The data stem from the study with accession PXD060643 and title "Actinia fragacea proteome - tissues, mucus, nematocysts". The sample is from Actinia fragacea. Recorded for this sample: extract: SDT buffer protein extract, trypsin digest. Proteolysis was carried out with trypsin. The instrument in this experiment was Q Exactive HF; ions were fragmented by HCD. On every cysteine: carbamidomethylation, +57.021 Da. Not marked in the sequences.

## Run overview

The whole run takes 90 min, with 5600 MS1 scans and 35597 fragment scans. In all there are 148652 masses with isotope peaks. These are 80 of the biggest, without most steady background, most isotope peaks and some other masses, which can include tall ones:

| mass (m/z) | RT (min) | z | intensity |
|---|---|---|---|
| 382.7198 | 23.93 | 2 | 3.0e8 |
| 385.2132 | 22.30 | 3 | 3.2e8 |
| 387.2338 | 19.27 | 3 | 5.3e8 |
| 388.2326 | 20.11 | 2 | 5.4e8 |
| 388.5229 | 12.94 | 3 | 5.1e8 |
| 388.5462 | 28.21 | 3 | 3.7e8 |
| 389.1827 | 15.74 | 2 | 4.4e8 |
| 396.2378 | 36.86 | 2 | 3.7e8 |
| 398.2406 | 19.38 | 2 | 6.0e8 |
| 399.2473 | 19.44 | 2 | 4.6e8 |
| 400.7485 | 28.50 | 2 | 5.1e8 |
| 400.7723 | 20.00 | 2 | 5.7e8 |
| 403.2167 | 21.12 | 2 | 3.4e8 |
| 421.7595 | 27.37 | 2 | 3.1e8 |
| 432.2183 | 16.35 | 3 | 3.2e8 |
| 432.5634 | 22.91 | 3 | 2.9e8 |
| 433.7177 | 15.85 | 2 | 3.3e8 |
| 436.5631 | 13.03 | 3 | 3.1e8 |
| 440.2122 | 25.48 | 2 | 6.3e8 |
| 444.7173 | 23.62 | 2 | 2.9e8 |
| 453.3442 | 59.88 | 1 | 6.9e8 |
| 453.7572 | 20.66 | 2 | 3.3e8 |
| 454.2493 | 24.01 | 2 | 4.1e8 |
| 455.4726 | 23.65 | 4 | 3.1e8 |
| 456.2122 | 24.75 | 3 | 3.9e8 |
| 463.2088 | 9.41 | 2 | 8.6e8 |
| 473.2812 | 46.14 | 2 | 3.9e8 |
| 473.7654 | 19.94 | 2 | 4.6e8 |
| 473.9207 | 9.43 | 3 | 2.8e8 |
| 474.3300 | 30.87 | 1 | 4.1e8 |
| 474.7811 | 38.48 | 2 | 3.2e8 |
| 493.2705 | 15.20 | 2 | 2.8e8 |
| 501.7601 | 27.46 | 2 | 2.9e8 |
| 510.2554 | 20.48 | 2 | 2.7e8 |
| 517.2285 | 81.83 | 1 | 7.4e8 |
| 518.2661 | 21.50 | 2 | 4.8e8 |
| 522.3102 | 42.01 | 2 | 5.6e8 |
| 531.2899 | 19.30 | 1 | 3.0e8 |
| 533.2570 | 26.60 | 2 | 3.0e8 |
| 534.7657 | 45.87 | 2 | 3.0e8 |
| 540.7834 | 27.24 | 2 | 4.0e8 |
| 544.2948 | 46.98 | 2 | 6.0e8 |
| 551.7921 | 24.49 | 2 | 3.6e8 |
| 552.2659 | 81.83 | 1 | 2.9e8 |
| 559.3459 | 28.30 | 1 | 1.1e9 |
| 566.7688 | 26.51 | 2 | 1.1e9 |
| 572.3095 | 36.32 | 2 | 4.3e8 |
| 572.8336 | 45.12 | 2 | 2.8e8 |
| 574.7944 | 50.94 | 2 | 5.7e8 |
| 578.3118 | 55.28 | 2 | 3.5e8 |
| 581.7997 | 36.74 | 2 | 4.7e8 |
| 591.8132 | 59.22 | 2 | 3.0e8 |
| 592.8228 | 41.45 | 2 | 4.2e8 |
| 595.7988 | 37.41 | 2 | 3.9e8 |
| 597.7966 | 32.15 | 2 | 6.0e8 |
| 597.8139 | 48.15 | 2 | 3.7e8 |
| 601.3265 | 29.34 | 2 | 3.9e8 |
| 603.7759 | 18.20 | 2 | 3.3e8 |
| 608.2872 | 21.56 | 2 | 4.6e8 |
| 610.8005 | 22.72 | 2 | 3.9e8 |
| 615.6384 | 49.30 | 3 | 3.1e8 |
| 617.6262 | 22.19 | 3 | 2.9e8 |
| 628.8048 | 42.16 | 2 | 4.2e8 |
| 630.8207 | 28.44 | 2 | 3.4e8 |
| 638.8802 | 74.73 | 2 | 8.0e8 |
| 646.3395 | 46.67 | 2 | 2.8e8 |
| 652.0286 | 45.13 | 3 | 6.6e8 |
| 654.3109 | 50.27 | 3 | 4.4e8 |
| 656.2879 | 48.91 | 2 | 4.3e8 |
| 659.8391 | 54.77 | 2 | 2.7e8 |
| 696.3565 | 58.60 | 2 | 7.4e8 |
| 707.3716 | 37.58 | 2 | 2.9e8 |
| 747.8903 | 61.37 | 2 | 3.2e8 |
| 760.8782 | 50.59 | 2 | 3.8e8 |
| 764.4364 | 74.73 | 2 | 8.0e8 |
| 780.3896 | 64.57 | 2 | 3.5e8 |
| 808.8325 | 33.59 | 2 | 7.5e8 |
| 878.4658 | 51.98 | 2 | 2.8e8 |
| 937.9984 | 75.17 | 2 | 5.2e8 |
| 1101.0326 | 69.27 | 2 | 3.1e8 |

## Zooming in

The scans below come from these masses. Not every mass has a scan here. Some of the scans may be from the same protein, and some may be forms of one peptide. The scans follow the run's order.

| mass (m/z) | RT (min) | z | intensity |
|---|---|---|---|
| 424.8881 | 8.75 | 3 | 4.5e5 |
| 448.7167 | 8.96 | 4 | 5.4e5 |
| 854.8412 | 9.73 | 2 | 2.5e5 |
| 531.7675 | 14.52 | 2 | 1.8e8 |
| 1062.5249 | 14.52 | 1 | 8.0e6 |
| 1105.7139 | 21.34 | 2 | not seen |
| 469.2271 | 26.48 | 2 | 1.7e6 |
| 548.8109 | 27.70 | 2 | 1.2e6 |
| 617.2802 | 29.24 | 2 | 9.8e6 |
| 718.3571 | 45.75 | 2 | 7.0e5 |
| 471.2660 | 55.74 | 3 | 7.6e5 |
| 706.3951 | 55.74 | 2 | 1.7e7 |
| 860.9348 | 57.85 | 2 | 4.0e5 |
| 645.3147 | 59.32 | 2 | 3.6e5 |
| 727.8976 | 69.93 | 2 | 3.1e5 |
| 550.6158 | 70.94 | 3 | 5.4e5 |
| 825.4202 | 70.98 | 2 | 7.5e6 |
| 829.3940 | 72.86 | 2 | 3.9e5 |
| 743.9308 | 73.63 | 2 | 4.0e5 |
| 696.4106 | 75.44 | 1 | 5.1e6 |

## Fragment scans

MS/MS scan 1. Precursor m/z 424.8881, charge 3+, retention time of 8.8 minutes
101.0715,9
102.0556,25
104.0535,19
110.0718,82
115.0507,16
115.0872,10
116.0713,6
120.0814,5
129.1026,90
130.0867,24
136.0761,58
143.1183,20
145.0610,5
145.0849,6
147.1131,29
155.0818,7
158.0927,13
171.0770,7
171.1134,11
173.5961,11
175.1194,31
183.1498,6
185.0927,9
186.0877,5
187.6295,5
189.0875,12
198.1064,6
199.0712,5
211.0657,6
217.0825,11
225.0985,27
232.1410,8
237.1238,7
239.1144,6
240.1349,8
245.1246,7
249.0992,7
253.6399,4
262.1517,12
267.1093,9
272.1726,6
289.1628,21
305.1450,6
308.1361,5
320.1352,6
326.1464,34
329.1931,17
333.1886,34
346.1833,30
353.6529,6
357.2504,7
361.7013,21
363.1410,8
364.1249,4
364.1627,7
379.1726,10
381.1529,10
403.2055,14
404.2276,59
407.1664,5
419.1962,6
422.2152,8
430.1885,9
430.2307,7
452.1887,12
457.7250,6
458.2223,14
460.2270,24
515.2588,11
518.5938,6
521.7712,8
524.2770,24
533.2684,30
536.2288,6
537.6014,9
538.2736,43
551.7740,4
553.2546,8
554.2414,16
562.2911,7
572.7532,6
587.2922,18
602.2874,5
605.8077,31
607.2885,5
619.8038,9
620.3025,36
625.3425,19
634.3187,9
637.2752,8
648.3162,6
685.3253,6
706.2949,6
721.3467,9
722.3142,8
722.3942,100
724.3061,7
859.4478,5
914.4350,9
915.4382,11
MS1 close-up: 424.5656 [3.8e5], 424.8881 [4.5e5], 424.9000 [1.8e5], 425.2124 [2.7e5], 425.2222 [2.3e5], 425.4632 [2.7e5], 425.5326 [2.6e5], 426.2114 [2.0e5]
Explained peaks:
  175.12 y1+ +R
  272.17 y2+ +P
  625.34 y5+ +PQQ
  722.39 y6+ +P
  361.70 y6++
  859.45 y7+ +H
  430.23 y7++
  551.77 y9++ +NE
  587.29 y10++ +A
  171.11 b2+ +VA
  648.32 b6+
  158.09 y1-NH3+
  143.12 a2+
  363.14 NEH-H2O internal
  364.16 EHP internal
  381.15 NEH internal
  452.19 ANEH internal
  101.07 immonium Q
  102.06 immonium E
  110.07 immonium H
Best match: VANEHPPQQPR (0.99)

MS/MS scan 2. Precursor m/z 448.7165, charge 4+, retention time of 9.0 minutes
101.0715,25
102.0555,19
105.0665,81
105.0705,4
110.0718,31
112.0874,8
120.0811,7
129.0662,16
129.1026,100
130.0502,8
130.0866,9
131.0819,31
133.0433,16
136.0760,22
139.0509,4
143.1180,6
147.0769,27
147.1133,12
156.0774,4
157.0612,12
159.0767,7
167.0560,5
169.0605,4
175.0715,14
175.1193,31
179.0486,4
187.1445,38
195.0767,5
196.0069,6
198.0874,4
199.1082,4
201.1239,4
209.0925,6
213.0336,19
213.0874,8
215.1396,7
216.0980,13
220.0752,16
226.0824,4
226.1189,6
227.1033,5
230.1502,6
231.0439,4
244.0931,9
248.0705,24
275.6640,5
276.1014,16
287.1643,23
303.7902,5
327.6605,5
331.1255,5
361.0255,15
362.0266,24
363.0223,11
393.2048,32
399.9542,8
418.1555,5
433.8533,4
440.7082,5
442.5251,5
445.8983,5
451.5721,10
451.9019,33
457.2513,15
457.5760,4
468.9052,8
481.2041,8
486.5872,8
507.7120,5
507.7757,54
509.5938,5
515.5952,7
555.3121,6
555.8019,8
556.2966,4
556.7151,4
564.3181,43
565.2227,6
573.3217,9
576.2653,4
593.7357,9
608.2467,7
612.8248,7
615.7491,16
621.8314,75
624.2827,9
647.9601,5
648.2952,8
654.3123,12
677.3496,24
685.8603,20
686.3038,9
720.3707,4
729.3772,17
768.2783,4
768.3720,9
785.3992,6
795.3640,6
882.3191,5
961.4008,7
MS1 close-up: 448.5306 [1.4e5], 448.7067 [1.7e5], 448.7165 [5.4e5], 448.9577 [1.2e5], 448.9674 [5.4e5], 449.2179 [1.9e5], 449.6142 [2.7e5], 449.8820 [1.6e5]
Explained peaks:
  175.12 y1+ +R
  573.32 y4+ +QNR
  287.16 y4++
  785.40 y6+ +PD
  393.20 y6++
  457.25 y7++ +K
  507.78 y8++ +T
  564.32 y9++ +L
  621.83 y10++ +D
  685.86 y11++ +Q
  457.58 y11+++
  729.38 y12++ +S
  486.59 y12+++
  515.60 y13+++ +S
  248.07 b2+ +SC
  556.30 y4-NH3+
  768.37 y6-NH3+
  555.31 y9-H2O++
  555.80 y9-NH3++
  612.82 y10-H2O++
  677.35 y11-NH3++
  720.37 y12-H2O++
  220.08 a2+
  331.13 SQD internal
  418.16 SSQD internal
  101.07 immonium Q
  112.09 immonium R-NH3
  133.04 immonium C(cam)
Best match: SCSSQDLTKPDQNRR (0.99)

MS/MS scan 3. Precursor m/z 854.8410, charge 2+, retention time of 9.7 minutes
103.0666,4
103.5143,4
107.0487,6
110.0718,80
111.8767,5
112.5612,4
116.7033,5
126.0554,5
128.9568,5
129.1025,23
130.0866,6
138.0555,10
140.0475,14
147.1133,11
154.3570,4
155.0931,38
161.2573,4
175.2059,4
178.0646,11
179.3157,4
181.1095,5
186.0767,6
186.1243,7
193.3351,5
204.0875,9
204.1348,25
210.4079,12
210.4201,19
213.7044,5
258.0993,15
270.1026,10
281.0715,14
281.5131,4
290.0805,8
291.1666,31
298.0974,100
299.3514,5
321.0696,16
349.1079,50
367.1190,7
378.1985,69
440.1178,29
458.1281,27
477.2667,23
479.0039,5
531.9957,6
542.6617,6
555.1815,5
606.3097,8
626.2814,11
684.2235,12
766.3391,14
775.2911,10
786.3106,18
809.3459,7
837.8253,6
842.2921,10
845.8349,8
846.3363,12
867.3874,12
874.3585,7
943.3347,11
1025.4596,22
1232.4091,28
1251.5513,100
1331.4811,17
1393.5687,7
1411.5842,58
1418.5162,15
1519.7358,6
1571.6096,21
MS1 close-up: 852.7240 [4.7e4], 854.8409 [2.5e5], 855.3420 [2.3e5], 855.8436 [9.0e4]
Explained peaks: nothing assigned
Best match: unidentified

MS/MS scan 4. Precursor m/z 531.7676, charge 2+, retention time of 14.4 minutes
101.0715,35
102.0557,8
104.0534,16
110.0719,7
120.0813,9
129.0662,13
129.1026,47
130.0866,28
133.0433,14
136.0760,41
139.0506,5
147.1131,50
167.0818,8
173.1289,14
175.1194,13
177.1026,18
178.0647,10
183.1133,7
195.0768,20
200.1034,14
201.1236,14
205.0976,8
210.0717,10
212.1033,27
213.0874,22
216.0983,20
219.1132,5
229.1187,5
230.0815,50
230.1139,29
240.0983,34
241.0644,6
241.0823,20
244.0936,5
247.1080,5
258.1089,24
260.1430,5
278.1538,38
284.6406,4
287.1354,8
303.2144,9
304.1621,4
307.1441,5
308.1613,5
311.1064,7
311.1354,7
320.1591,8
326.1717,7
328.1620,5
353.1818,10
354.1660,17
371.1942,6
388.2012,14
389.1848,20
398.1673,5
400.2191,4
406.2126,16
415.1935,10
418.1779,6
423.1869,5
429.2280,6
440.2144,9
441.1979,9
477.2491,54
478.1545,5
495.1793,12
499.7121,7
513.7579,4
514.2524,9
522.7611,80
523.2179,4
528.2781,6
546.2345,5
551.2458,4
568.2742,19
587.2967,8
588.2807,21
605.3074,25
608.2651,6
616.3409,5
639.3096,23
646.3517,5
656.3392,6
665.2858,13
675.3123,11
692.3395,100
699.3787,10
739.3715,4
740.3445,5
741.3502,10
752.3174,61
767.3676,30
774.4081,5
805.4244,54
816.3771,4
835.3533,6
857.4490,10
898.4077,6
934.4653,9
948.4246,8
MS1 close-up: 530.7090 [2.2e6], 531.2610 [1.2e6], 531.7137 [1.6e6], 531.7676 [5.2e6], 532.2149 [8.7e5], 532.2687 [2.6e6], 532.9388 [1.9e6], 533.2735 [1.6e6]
Explained peaks:
  147.11 y1+ +K
  303.21 y2+ +R
  692.34 y5+ +MEE
  805.42 y6+ +L
  934.47 y7+ +E
  258.11 b2+ +QE
  371.19 b3+ +L
  129.10 y1-H2O+
  130.09 y1-NH3+
  675.31 y5-NH3+
  240.10 b2-H2O+
  241.08 b2-NH3+
  353.18 b3-H2O+
  354.17 b3-NH3+
  898.41 b7-H2O+
  101.07 a1+
  230.11 a2+
  522.76 p-H2O++
  415.19 EER internal
  546.23 MEER internal
  102.06 immonium E
  104.05 immonium M
Best match: QELMEERK (0.95)

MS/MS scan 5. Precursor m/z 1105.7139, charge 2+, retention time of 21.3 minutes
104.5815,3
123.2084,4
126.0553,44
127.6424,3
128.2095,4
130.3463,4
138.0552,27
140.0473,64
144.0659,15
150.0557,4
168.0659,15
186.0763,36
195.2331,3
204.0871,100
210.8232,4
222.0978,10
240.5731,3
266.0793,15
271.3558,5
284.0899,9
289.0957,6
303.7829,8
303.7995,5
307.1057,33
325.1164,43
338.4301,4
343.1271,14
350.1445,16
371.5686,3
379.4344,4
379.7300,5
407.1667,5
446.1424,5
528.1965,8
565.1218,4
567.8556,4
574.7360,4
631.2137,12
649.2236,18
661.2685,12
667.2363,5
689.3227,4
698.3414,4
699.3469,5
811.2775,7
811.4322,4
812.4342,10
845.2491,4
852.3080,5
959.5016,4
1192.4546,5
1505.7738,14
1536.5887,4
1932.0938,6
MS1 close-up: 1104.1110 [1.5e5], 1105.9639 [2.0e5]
Explained peaks: nothing assigned
Best match: not identified

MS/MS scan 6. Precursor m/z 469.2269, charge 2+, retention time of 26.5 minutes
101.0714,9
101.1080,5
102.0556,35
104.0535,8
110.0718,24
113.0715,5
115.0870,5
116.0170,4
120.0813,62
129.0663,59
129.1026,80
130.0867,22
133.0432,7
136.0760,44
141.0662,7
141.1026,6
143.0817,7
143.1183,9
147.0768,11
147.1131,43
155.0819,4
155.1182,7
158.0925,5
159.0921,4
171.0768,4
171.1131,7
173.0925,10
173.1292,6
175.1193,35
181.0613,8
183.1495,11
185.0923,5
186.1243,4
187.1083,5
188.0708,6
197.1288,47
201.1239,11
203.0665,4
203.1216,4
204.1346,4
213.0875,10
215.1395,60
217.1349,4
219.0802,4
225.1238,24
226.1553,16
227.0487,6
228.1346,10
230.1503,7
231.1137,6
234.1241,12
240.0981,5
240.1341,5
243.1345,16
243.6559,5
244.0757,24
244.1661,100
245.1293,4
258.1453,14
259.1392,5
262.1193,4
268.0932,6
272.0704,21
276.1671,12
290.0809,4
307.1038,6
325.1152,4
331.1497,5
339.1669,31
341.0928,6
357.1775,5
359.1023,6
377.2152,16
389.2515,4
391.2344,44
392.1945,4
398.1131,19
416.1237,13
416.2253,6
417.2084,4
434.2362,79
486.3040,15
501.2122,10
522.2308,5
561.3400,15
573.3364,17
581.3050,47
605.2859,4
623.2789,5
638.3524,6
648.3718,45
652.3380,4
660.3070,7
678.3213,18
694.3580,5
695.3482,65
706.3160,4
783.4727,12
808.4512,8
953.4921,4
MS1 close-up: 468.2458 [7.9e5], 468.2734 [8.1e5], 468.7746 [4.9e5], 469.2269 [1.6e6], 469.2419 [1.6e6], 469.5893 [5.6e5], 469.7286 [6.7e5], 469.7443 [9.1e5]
Explained peaks:
  147.11 y1+ +K
  244.17 y2+ +P
  391.23 y3+ +F
  561.34 y5+ +GI
  648.37 y6+ +S
  290.08 b2+ +EC
  129.10 y1-H2O+
  130.09 y1-NH3+
  226.16 y2-H2O+
  272.07 b2-H2O+
  359.10 b3-H2O+
  416.12 b4-H2O+
  102.06 a1+
  240.13 SGI-H2O internal
  258.15 SGI internal
  101.11 immonium K
  120.08 immonium F
  133.04 immonium C(cam)
Best match: ECSGIFPK (0.95)

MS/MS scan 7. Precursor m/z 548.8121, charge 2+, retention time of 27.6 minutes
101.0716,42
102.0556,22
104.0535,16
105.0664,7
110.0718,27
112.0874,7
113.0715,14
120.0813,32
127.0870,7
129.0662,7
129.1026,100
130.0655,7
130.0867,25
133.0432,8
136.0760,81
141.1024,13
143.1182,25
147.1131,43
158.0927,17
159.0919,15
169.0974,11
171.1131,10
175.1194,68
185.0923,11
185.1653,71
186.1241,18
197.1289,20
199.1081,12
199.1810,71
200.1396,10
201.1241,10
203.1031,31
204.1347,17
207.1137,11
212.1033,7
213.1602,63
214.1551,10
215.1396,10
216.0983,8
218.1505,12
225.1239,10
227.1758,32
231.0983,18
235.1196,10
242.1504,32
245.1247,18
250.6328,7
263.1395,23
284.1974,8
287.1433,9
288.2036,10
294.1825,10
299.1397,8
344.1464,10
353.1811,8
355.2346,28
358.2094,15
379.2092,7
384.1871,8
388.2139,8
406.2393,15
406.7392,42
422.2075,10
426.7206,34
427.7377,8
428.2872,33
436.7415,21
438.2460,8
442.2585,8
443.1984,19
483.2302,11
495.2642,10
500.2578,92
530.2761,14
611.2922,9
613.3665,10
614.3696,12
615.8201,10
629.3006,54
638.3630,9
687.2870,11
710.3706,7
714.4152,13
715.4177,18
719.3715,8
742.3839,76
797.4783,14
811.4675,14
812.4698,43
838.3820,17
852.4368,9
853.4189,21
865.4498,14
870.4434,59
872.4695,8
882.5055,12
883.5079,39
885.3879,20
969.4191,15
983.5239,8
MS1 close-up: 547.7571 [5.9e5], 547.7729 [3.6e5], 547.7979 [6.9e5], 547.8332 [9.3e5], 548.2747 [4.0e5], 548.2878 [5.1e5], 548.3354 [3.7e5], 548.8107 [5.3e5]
Explained peaks:
  175.12 y1+ +R
  500.26 y4+ +PNN
  250.63 y4++
  629.30 y5+ +E
  742.38 y6+ +I
  870.44 y7+ +Q
  983.52 y8+ +L
  227.18 b2+ +IL
  355.23 b3+ +Q
  158.09 y1-NH3+
  483.23 y4-NH3+
  611.29 y5-H2O+
  852.44 y7-H2O+
  853.42 y7-NH3+
  426.72 y7-H2O++
  199.18 a2+
  101.07 immonium Q
  102.06 immonium E
  112.09 immonium R-NH3
Best match: ILQIEPNNR (0.95)
Probably mixed in: IVAPTNAPIAK (2+), giving y1+ 147.11, b2+ 213.16, y2+ 218.15, b3+ 284.20, y4+ 428.29, y6+ 613.37, y7+ 714.42, y8+ 811.47, y9+ 882.51

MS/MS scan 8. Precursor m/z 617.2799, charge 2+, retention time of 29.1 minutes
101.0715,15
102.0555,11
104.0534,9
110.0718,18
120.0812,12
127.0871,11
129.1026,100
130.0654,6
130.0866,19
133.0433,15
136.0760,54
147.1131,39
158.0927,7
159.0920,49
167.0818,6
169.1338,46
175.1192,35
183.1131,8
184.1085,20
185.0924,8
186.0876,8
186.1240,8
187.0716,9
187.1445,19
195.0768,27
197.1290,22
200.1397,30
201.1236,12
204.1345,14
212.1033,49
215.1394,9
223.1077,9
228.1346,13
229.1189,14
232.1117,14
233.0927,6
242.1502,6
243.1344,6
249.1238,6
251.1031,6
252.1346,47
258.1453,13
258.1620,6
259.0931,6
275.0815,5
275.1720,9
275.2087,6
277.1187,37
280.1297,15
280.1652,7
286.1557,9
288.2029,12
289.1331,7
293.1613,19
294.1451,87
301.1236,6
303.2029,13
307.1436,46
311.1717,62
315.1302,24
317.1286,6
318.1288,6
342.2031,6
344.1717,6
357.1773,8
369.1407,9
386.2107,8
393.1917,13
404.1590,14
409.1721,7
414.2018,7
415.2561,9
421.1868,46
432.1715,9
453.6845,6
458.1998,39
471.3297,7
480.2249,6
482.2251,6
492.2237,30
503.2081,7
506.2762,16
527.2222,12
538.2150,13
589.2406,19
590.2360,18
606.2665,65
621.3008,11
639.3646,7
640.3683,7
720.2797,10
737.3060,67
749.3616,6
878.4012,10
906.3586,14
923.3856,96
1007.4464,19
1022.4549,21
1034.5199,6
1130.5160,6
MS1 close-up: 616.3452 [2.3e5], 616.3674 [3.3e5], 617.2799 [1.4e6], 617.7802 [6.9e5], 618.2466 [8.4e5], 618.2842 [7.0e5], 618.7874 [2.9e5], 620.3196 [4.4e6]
Explained peaks: nothing assigned
Best match: unassigned

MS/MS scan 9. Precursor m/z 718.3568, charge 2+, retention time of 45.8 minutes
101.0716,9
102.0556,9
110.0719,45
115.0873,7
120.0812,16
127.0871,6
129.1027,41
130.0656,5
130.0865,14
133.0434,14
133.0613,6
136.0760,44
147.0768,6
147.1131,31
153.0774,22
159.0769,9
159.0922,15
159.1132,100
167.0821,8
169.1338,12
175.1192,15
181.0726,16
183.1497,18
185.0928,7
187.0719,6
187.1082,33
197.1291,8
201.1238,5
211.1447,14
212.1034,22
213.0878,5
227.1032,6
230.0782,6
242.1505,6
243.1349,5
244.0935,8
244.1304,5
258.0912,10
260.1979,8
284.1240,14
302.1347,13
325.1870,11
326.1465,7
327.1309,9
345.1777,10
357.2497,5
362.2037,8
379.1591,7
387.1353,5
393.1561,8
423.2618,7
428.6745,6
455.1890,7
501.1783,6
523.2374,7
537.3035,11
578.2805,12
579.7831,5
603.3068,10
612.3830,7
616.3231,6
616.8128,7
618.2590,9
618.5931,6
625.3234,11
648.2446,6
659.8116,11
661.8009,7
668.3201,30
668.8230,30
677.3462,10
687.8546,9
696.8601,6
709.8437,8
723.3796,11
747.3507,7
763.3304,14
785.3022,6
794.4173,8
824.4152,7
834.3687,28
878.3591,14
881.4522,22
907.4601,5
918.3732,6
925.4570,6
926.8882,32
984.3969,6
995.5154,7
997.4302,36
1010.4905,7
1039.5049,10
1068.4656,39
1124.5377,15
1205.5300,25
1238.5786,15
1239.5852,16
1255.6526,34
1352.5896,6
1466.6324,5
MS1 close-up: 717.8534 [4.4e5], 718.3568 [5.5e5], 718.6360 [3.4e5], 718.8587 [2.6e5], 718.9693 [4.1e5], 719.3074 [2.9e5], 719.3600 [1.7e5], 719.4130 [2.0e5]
Explained peaks:
  147.11 y1+ +K
  260.20 y2+ +L
  423.26 y3+ +Y
  537.30 y4+ +N
  723.38 y5+ +W
  794.42 y6+ +A
  881.45 y7+ +S
  1010.49 y8+ +E
  1124.54 y9+ +N
  1238.58 y10+ +N
  668.32 y11++ +P
  197.13 b2+ +VP
  129.10 y1-H2O+
  130.09 y1-NH3+
  659.81 y11-NH3++
  169.13 a2+
  326.15 PNN internal
  455.19 PNNE internal
  102.06 immonium E
  136.08 immonium Y
  159.09 immonium W
  668.82 y11++ isotope
  1239.59 y10+ isotope
Best match: VPNNESAWNYLK picked at isotope +1 (0.99)

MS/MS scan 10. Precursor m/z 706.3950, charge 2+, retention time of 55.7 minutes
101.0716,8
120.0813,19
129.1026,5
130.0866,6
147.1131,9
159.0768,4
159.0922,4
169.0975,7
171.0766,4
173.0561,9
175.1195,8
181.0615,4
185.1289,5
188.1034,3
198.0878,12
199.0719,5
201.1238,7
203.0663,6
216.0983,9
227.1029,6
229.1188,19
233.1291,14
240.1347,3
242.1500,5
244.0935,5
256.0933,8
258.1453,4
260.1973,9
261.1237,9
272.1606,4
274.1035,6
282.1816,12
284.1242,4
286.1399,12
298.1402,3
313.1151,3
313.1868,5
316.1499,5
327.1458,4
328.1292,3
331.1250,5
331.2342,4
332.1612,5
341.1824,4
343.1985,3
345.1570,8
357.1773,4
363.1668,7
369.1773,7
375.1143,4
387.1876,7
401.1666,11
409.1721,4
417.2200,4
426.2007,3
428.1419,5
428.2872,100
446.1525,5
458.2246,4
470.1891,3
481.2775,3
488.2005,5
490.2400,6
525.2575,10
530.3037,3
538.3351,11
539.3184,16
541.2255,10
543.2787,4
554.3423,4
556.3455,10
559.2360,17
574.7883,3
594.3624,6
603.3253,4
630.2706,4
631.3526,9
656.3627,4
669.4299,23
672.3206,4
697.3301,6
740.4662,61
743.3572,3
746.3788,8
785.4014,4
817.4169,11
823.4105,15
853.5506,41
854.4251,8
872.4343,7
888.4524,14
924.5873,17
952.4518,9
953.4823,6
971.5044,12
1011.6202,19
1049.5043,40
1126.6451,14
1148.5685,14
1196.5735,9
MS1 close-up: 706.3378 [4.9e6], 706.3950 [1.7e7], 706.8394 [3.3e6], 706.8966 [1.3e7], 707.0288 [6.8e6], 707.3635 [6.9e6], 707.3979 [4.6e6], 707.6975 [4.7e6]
Explained peaks:
  147.11 y1+ +K
  260.20 y2+ +L
  331.23 y3+ +A
  428.29 y4+ +P
  556.35 y5+ +Q
  669.43 y6+ +L
  740.47 y7+ +A
  853.55 y8+ +I
  924.59 y9+ +A
  1011.62 y10+ +S
  1126.65 y11+ +D
  173.06 b2+ +GD
  286.14 b3+ +L
  401.17 b4+ +D
  488.20 b5+ +S
  559.24 b6+ +A
  672.32 b7+ +I
  743.36 b8+ +A
  129.10 y1-H2O+
  130.09 y1-NH3+
  539.32 y5-NH3+
  470.19 b5-H2O+
  541.23 b6-H2O+
  258.15 a3+
  159.08 SA internal
  169.10 PA internal
  185.13 AI internal
  201.12 DL-CO internal
  203.07 DS internal
  229.12 DL internal
  242.15 LQ internal
  256.09 DSA-H2O internal
  272.16 SAI internal
  274.10 DSA internal
  282.18 PAL internal
  298.14 LDS-H2O internal
  313.19 ALQ internal
  316.15 LDS internal
  343.20 SAIA internal
  387.19 LDSA internal
  101.07 immonium Q
Best match: GDLDSAIALQPALK (0.99)
Probably mixed in: KGEDLLESVPYAADTIQNR (3+), giving y1+ 175.12, y3+ 417.22, y4+ 530.30, b5+ 543.28, y5+ 631.35, b6+ 656.36, y6+ 746.38, b7+ 785.40, y7+ 817.42, b8+ 872.43, y8+ 888.45, b9+ 971.50, y10+ 1148.57

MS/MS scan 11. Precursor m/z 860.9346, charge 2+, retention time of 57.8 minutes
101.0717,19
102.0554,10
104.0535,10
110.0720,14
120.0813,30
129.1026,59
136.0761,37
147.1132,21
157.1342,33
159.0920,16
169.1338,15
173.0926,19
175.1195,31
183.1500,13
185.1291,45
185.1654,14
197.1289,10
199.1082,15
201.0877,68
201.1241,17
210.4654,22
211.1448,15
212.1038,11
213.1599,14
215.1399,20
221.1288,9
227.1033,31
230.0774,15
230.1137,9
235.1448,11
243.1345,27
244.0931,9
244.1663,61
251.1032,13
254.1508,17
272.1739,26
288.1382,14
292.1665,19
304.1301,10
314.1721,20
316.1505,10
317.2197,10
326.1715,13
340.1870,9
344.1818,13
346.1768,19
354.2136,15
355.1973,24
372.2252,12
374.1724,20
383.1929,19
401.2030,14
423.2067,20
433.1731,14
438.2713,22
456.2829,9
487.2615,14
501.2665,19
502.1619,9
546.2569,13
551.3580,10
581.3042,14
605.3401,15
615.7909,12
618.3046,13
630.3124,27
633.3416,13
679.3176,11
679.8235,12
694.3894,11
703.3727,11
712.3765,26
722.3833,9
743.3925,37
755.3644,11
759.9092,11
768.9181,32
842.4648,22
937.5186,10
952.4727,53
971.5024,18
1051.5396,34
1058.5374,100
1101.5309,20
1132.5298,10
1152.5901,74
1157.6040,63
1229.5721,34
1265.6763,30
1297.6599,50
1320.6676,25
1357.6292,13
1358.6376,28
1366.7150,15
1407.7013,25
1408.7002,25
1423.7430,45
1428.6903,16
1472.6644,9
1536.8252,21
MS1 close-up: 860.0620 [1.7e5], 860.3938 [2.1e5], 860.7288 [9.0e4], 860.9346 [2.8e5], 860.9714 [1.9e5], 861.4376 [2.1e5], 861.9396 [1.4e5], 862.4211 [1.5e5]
Explained peaks:
  147.11 y1+ +K
  244.17 y2+ +P
  372.23 y3+ +Q
  501.27 y4+ +E
  630.31 y5+ +E
  743.39 y6+ +I
  842.46 y7+ +V
  971.50 y8+ +E
  1058.54 y9+ +S
  1157.60 y10+ +V
  1320.67 y11+ +Y
  1407.70 y12+ +S
  201.09 b2+ +AE
  314.17 b3+ +L
  401.20 b4+ +S
  129.10 y1-H2O+
  354.21 y3-H2O+
  355.20 y3-NH3+
  383.19 b4-H2O+
  546.26 b5-H2O+
  173.09 a2+
  316.15 VSE internal
  101.07 immonium Q
  102.06 immonium E
  136.08 immonium Y
  1408.70 y12+ isotope
Best match: AELSYVSEVIEEQPK (0.99)

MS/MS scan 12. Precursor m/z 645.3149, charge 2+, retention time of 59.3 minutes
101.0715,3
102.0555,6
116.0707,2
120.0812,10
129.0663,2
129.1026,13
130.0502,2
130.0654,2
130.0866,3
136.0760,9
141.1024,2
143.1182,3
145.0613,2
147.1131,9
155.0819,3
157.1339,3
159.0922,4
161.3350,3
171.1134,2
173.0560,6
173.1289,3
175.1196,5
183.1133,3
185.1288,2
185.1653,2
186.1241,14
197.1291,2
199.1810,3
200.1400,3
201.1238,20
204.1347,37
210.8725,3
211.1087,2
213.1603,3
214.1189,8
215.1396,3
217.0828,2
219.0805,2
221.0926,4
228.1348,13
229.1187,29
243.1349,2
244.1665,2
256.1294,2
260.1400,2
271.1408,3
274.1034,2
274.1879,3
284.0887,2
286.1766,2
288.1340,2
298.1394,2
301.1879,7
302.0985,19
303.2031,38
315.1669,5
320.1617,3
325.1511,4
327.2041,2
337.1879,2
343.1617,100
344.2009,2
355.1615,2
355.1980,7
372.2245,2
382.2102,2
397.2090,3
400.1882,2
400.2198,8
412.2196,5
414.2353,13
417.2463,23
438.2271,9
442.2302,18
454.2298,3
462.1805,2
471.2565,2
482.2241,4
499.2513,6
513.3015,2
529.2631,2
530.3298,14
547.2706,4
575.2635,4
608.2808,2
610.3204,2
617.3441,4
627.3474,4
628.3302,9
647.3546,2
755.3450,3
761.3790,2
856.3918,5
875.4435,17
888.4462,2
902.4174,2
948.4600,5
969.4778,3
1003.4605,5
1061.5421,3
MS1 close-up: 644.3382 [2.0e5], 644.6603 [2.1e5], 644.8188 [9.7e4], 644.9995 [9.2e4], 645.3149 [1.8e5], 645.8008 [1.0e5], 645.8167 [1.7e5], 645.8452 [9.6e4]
Explained peaks:
  147.11 y1+ +K
  204.13 y2+ +G
  301.19 y3+ +P
  875.44 y8+
  438.23 y8++
  173.06 b2+ +DG
  302.10 b3+ +E
  129.10 y1-H2O+
  130.09 y1-NH3+
  186.12 y2-H2O+
  284.09 b3-H2O+
  145.06 a2+
  274.10 a3+
  102.06 immonium E
  120.08 immonium F
Best match: DGELPGFCLPGK (0.70) / something unlisted (0.30)

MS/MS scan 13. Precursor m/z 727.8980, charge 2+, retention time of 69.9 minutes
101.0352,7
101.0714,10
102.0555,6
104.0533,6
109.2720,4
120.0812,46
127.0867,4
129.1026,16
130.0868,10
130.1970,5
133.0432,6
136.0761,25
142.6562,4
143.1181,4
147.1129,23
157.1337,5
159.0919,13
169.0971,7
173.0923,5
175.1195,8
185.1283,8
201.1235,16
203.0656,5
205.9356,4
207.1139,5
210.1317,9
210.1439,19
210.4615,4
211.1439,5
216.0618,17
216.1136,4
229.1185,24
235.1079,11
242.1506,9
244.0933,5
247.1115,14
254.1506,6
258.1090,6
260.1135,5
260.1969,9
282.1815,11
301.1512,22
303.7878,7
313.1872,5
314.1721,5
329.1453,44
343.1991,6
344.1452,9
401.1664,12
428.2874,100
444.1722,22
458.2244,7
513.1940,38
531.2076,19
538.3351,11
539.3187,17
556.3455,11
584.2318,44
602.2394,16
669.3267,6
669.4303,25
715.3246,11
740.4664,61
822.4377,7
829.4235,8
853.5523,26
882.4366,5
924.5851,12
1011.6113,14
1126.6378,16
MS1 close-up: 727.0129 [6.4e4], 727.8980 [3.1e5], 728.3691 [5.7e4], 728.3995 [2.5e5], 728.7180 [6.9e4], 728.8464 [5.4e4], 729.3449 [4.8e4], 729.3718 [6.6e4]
Compared with scan 10, this peptide measures about 43.01 Da heavier. Shared peaks include scan 10's y4+, y5+, y6+, y7+, y8+, y9+, y10+ and y11+. Shifted by that mass: that scan's b2+ to 216.06, b3+ to 329.15, b4+ to 444.17, b5+ to 531.21, b6+ to 602.24.
Explained peaks:
  147.11 y1+ +K
  260.20 y2+ +L
  428.29 y4+ +PA
  556.35 y5+ +Q
  669.43 y6+ +L
  740.47 y7+ +A
  853.55 y8+ +I
  924.59 y9+ +A
  1011.61 y10+ +S
  1126.64 y11+ +D
  101.04 b1+ +(carb)-G
  216.06 b2+ +D
  329.15 b3+ +L
  444.17 b4+ +D
  531.21 b5+ +S
  602.24 b6+ +A
  715.32 b7+ +I
  129.10 y1-H2O+
  130.09 y1-NH3+
  539.32 y5-NH3+
  513.19 b5-H2O+
  584.23 b6-H2O+
  301.15 a3+
  157.13 AI-CO internal
  169.10 PA internal
  185.13 AI internal
  201.12 DL-CO internal
  203.07 DS internal
  229.12 DL internal
  242.15 LQ internal
  282.18 PAL internal
  313.19 ALQ internal
  343.20 SAIA internal
  344.15 DLD internal
  101.07 immonium Q
Best match: (carb)-GDLDSAIALQPALK (0.90)

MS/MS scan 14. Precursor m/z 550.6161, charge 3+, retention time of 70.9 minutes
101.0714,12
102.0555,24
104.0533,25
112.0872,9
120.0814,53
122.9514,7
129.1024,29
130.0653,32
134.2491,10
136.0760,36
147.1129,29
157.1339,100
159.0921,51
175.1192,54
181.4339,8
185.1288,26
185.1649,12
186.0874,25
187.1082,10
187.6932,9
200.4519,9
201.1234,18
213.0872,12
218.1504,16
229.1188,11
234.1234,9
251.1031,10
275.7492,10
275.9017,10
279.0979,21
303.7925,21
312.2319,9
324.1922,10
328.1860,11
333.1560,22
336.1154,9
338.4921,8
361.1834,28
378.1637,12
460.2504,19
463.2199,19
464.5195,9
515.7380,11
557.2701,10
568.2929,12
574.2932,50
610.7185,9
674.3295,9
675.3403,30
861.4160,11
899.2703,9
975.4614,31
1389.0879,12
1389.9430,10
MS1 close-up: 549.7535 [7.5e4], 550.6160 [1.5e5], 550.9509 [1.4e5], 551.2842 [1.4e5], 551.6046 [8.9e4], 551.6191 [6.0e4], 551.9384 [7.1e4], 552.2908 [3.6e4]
Explained peaks:
  175.12 y1+ +R
  361.18 y3+ +AD
  460.25 y4+ +V
  574.29 y5+ +N
  675.34 y6+ +T
  861.42 y7+ +W
  975.46 y8+ +N
  185.13 b2+ +AI
  463.22 b4+ +YD
  557.27 y5-NH3+
  157.13 a2+
  251.10 YD-CO internal
  279.10 YD internal
  328.19 DVI internal
  378.16 YDV internal
  112.09 immonium R-NH3
  136.08 immonium Y
  159.09 immonium W
Best match: AIYDVINWTNVADR (0.99)

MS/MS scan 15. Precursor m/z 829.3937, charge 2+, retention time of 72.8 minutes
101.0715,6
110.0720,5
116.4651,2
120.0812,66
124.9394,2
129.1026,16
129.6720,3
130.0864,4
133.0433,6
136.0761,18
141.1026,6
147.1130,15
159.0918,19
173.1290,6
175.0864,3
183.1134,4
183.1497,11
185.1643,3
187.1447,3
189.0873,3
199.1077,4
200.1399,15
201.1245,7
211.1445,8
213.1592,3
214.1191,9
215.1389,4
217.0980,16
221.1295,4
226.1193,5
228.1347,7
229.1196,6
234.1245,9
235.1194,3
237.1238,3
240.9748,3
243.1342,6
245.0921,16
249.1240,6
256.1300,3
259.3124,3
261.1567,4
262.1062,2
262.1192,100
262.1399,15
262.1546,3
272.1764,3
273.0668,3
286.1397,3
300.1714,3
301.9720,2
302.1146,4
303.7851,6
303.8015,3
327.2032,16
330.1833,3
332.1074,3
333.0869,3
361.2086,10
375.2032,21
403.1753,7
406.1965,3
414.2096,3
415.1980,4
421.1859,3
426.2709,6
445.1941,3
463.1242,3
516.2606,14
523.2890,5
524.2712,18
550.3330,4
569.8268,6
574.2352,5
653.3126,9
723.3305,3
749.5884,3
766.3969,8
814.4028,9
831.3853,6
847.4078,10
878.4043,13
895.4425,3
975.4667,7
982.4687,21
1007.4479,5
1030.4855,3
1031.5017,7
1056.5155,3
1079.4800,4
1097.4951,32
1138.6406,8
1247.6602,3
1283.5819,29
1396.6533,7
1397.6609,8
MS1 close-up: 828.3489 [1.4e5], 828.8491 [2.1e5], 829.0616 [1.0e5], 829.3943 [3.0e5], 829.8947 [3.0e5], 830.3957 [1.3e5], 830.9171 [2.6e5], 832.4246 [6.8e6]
Explained peaks:
  147.11 y1+ +K
  262.14 y2+ +D
  361.21 y3+ +V
  524.27 y4+ +Y
  653.31 y5+ +E
  766.40 y6+ +L
  895.44 y7+ +E
  982.47 y8+ +S
  1097.50 y9+ +D
  1283.58 y10+ +W
  262.12 b2+ +FN
  375.20 b3+ +L
  1396.65 b11+
  129.10 y1-H2O+
  130.09 y1-NH3+
  245.09 b2-NH3+
  234.12 a2+
  200.14 NL-CO internal
  215.14 EL-CO internal
  228.13 NL internal
  243.13 EL internal
  272.18 LW-CO internal
  300.17 LW internal
  302.11 WD internal
  332.11 DSE internal
  406.20 LEY internal
  415.20 LWD internal
  445.19 DSEL internal
  120.08 immonium F
  136.08 immonium Y
  159.09 immonium W
  1397.66 b11+ isotope
Best match: FNLWDSELEYVDK (0.99)

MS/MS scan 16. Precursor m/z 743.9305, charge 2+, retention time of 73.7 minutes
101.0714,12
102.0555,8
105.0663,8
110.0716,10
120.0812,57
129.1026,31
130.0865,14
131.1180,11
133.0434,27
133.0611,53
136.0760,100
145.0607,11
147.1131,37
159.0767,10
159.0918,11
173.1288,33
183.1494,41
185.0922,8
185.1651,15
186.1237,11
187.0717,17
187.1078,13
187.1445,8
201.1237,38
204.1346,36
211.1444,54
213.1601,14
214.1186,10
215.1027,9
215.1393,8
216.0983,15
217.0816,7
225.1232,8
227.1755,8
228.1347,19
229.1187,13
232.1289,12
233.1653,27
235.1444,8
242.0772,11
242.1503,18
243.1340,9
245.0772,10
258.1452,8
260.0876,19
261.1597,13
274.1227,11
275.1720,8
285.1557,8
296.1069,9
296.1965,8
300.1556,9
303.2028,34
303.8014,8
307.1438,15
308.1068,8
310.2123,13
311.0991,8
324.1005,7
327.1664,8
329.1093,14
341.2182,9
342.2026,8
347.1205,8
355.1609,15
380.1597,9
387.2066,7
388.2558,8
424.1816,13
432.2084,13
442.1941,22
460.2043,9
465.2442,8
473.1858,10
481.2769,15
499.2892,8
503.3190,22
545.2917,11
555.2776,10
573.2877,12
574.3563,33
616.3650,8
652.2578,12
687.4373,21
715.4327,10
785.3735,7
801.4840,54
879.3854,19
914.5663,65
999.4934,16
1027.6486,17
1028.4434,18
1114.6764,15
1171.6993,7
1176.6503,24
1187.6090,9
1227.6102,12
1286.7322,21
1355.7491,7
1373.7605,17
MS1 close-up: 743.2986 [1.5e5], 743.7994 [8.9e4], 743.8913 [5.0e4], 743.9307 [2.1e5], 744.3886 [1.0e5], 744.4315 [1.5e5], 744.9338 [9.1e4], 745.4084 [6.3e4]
Explained peaks:
  147.11 y1+ +K
  204.13 y2+ +G
  303.20 y3+ +V
  503.32 y5+ +SI
  574.36 y6+ +A
  687.44 y7+ +I
  801.48 y8+ +N
  914.57 y9+ +I
  1027.65 y10+ +I
  1114.68 y11+ +S
  1171.70 y12+ +G
  1286.73 y13+ +N(deam)
  1373.76 y14+ +S
  201.12 b2+ +IS
  460.20 b5+ +N(deam)GS
  573.29 b6+ +I
  129.10 y1-H2O+
  130.09 y1-NH3+
  186.12 y2-H2O+
  187.11 y2-NH3+
  1355.75 y14-H2O+
  355.16 b4-H2O+
  442.19 b5-H2O+
  555.28 b6-H2O+
  173.13 a2+
  432.21 a5+
  545.29 a6+
  242.08 SN(deam)G-H2O internal
  258.15 GSI internal
  260.09 SN(deam)G internal
  341.22 IIN internal
  347.12 SN(deam)GS internal
Best match: ISN(deam)GSIINIASIVGK (0.99)

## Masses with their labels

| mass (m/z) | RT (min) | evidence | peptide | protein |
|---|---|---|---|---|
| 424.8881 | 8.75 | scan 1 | VANEHPPQQPR | Diacylglycerol kinase (A0A6P8HYQ5) |
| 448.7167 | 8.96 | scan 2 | SCSSQDLTKPDQNRR | Diacylglycerol kinase (A0A6P8HYQ5) |
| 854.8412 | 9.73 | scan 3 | unknown | - |
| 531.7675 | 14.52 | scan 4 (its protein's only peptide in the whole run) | QELMEERK | TATA element modulatory factor-like (A0A6P8IUD4) (rests on one peptide) |
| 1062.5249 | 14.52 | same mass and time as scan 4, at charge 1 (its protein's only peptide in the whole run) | QELMEERK | TATA element modulatory factor-like (A0A6P8IUD4) (rests on one peptide) |
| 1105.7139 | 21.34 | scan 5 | unknown | - |
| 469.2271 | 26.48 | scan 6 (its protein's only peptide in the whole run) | ECSGIFPK | NADH dehydrogenase [ubiquinone] 1 alpha subcomplex subunit 2 (A0A6P8J2N4) (rests on one peptide) |
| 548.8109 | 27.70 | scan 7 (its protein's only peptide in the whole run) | ILQIEPNNR | Mitochondrial fission 1 protein (A0A6P8I1V6) (rests on one peptide) |
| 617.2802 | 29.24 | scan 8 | unknown | - |
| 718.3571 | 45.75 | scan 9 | VPNNESAWNYLK picked at isotope +1 | Protein farnesyltransferase/geranylgeranyltransferase type-1 subunit alpha (A0A6P8J3W0) |
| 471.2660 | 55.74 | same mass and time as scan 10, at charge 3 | GDLDSAIALQPALK | Superoxide dismutase (A0A6P8HSS1) |
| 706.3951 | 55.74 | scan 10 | GDLDSAIALQPALK | Superoxide dismutase (A0A6P8HSS1) |
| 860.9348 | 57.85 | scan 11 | AELSYVSEVIEEQPK | Protein farnesyltransferase/geranylgeranyltransferase type-1 subunit alpha (A0A6P8J3W0) |
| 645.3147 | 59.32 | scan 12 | DGELPGFCLPGK (uncertain) | EIF-2-alpha kinase activator GCN1-like (A0A6P8H2I4), if the peptide is right |
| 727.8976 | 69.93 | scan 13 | (carb)-GDLDSAIALQPALK | Superoxide dismutase (A0A6P8HSS1) |
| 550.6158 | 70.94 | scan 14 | AIYDVINWTNVADR | Superoxide dismutase (A0A6P8HSS1) |
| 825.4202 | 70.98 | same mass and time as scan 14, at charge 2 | AIYDVINWTNVADR | Superoxide dismutase (A0A6P8HSS1) |
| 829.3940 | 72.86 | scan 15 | FNLWDSELEYVDK | Protein farnesyltransferase/geranylgeranyltransferase type-1 subunit alpha (A0A6P8J3W0) |
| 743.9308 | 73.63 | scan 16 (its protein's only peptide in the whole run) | ISN(deam)GSIINIASIVGK | (3R)-3-hydroxyacyl-CoA dehydrogenase (A0A6P8IUC2) (rests on one peptide) |
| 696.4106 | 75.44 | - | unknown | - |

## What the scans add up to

- Scans 1 and 2: 2 peptides of Diacylglycerol kinase (LOC116296629, A0A6P8HYQ5, Actinia tenebrosa). These scans cover residues 122-136 and 245-255 of its 943 residues.
- Scans 9, 11 and 15: 3 peptides of Protein farnesyltransferase/geranylgeranyltransferase type-1 subunit alpha (LOC116308426, A0A6P8J3W0, Actinia tenebrosa). These scans cover residues 101-115, 164-176 and 219-230 of its 317 residues.
- Scans 10, 13 and 14: 2 peptides of Superoxide dismutase (LOC116292528, A0A6P8HSS1, Actinia tenebrosa). These scans cover residues 78-91 and 205-218 of its 224 residues.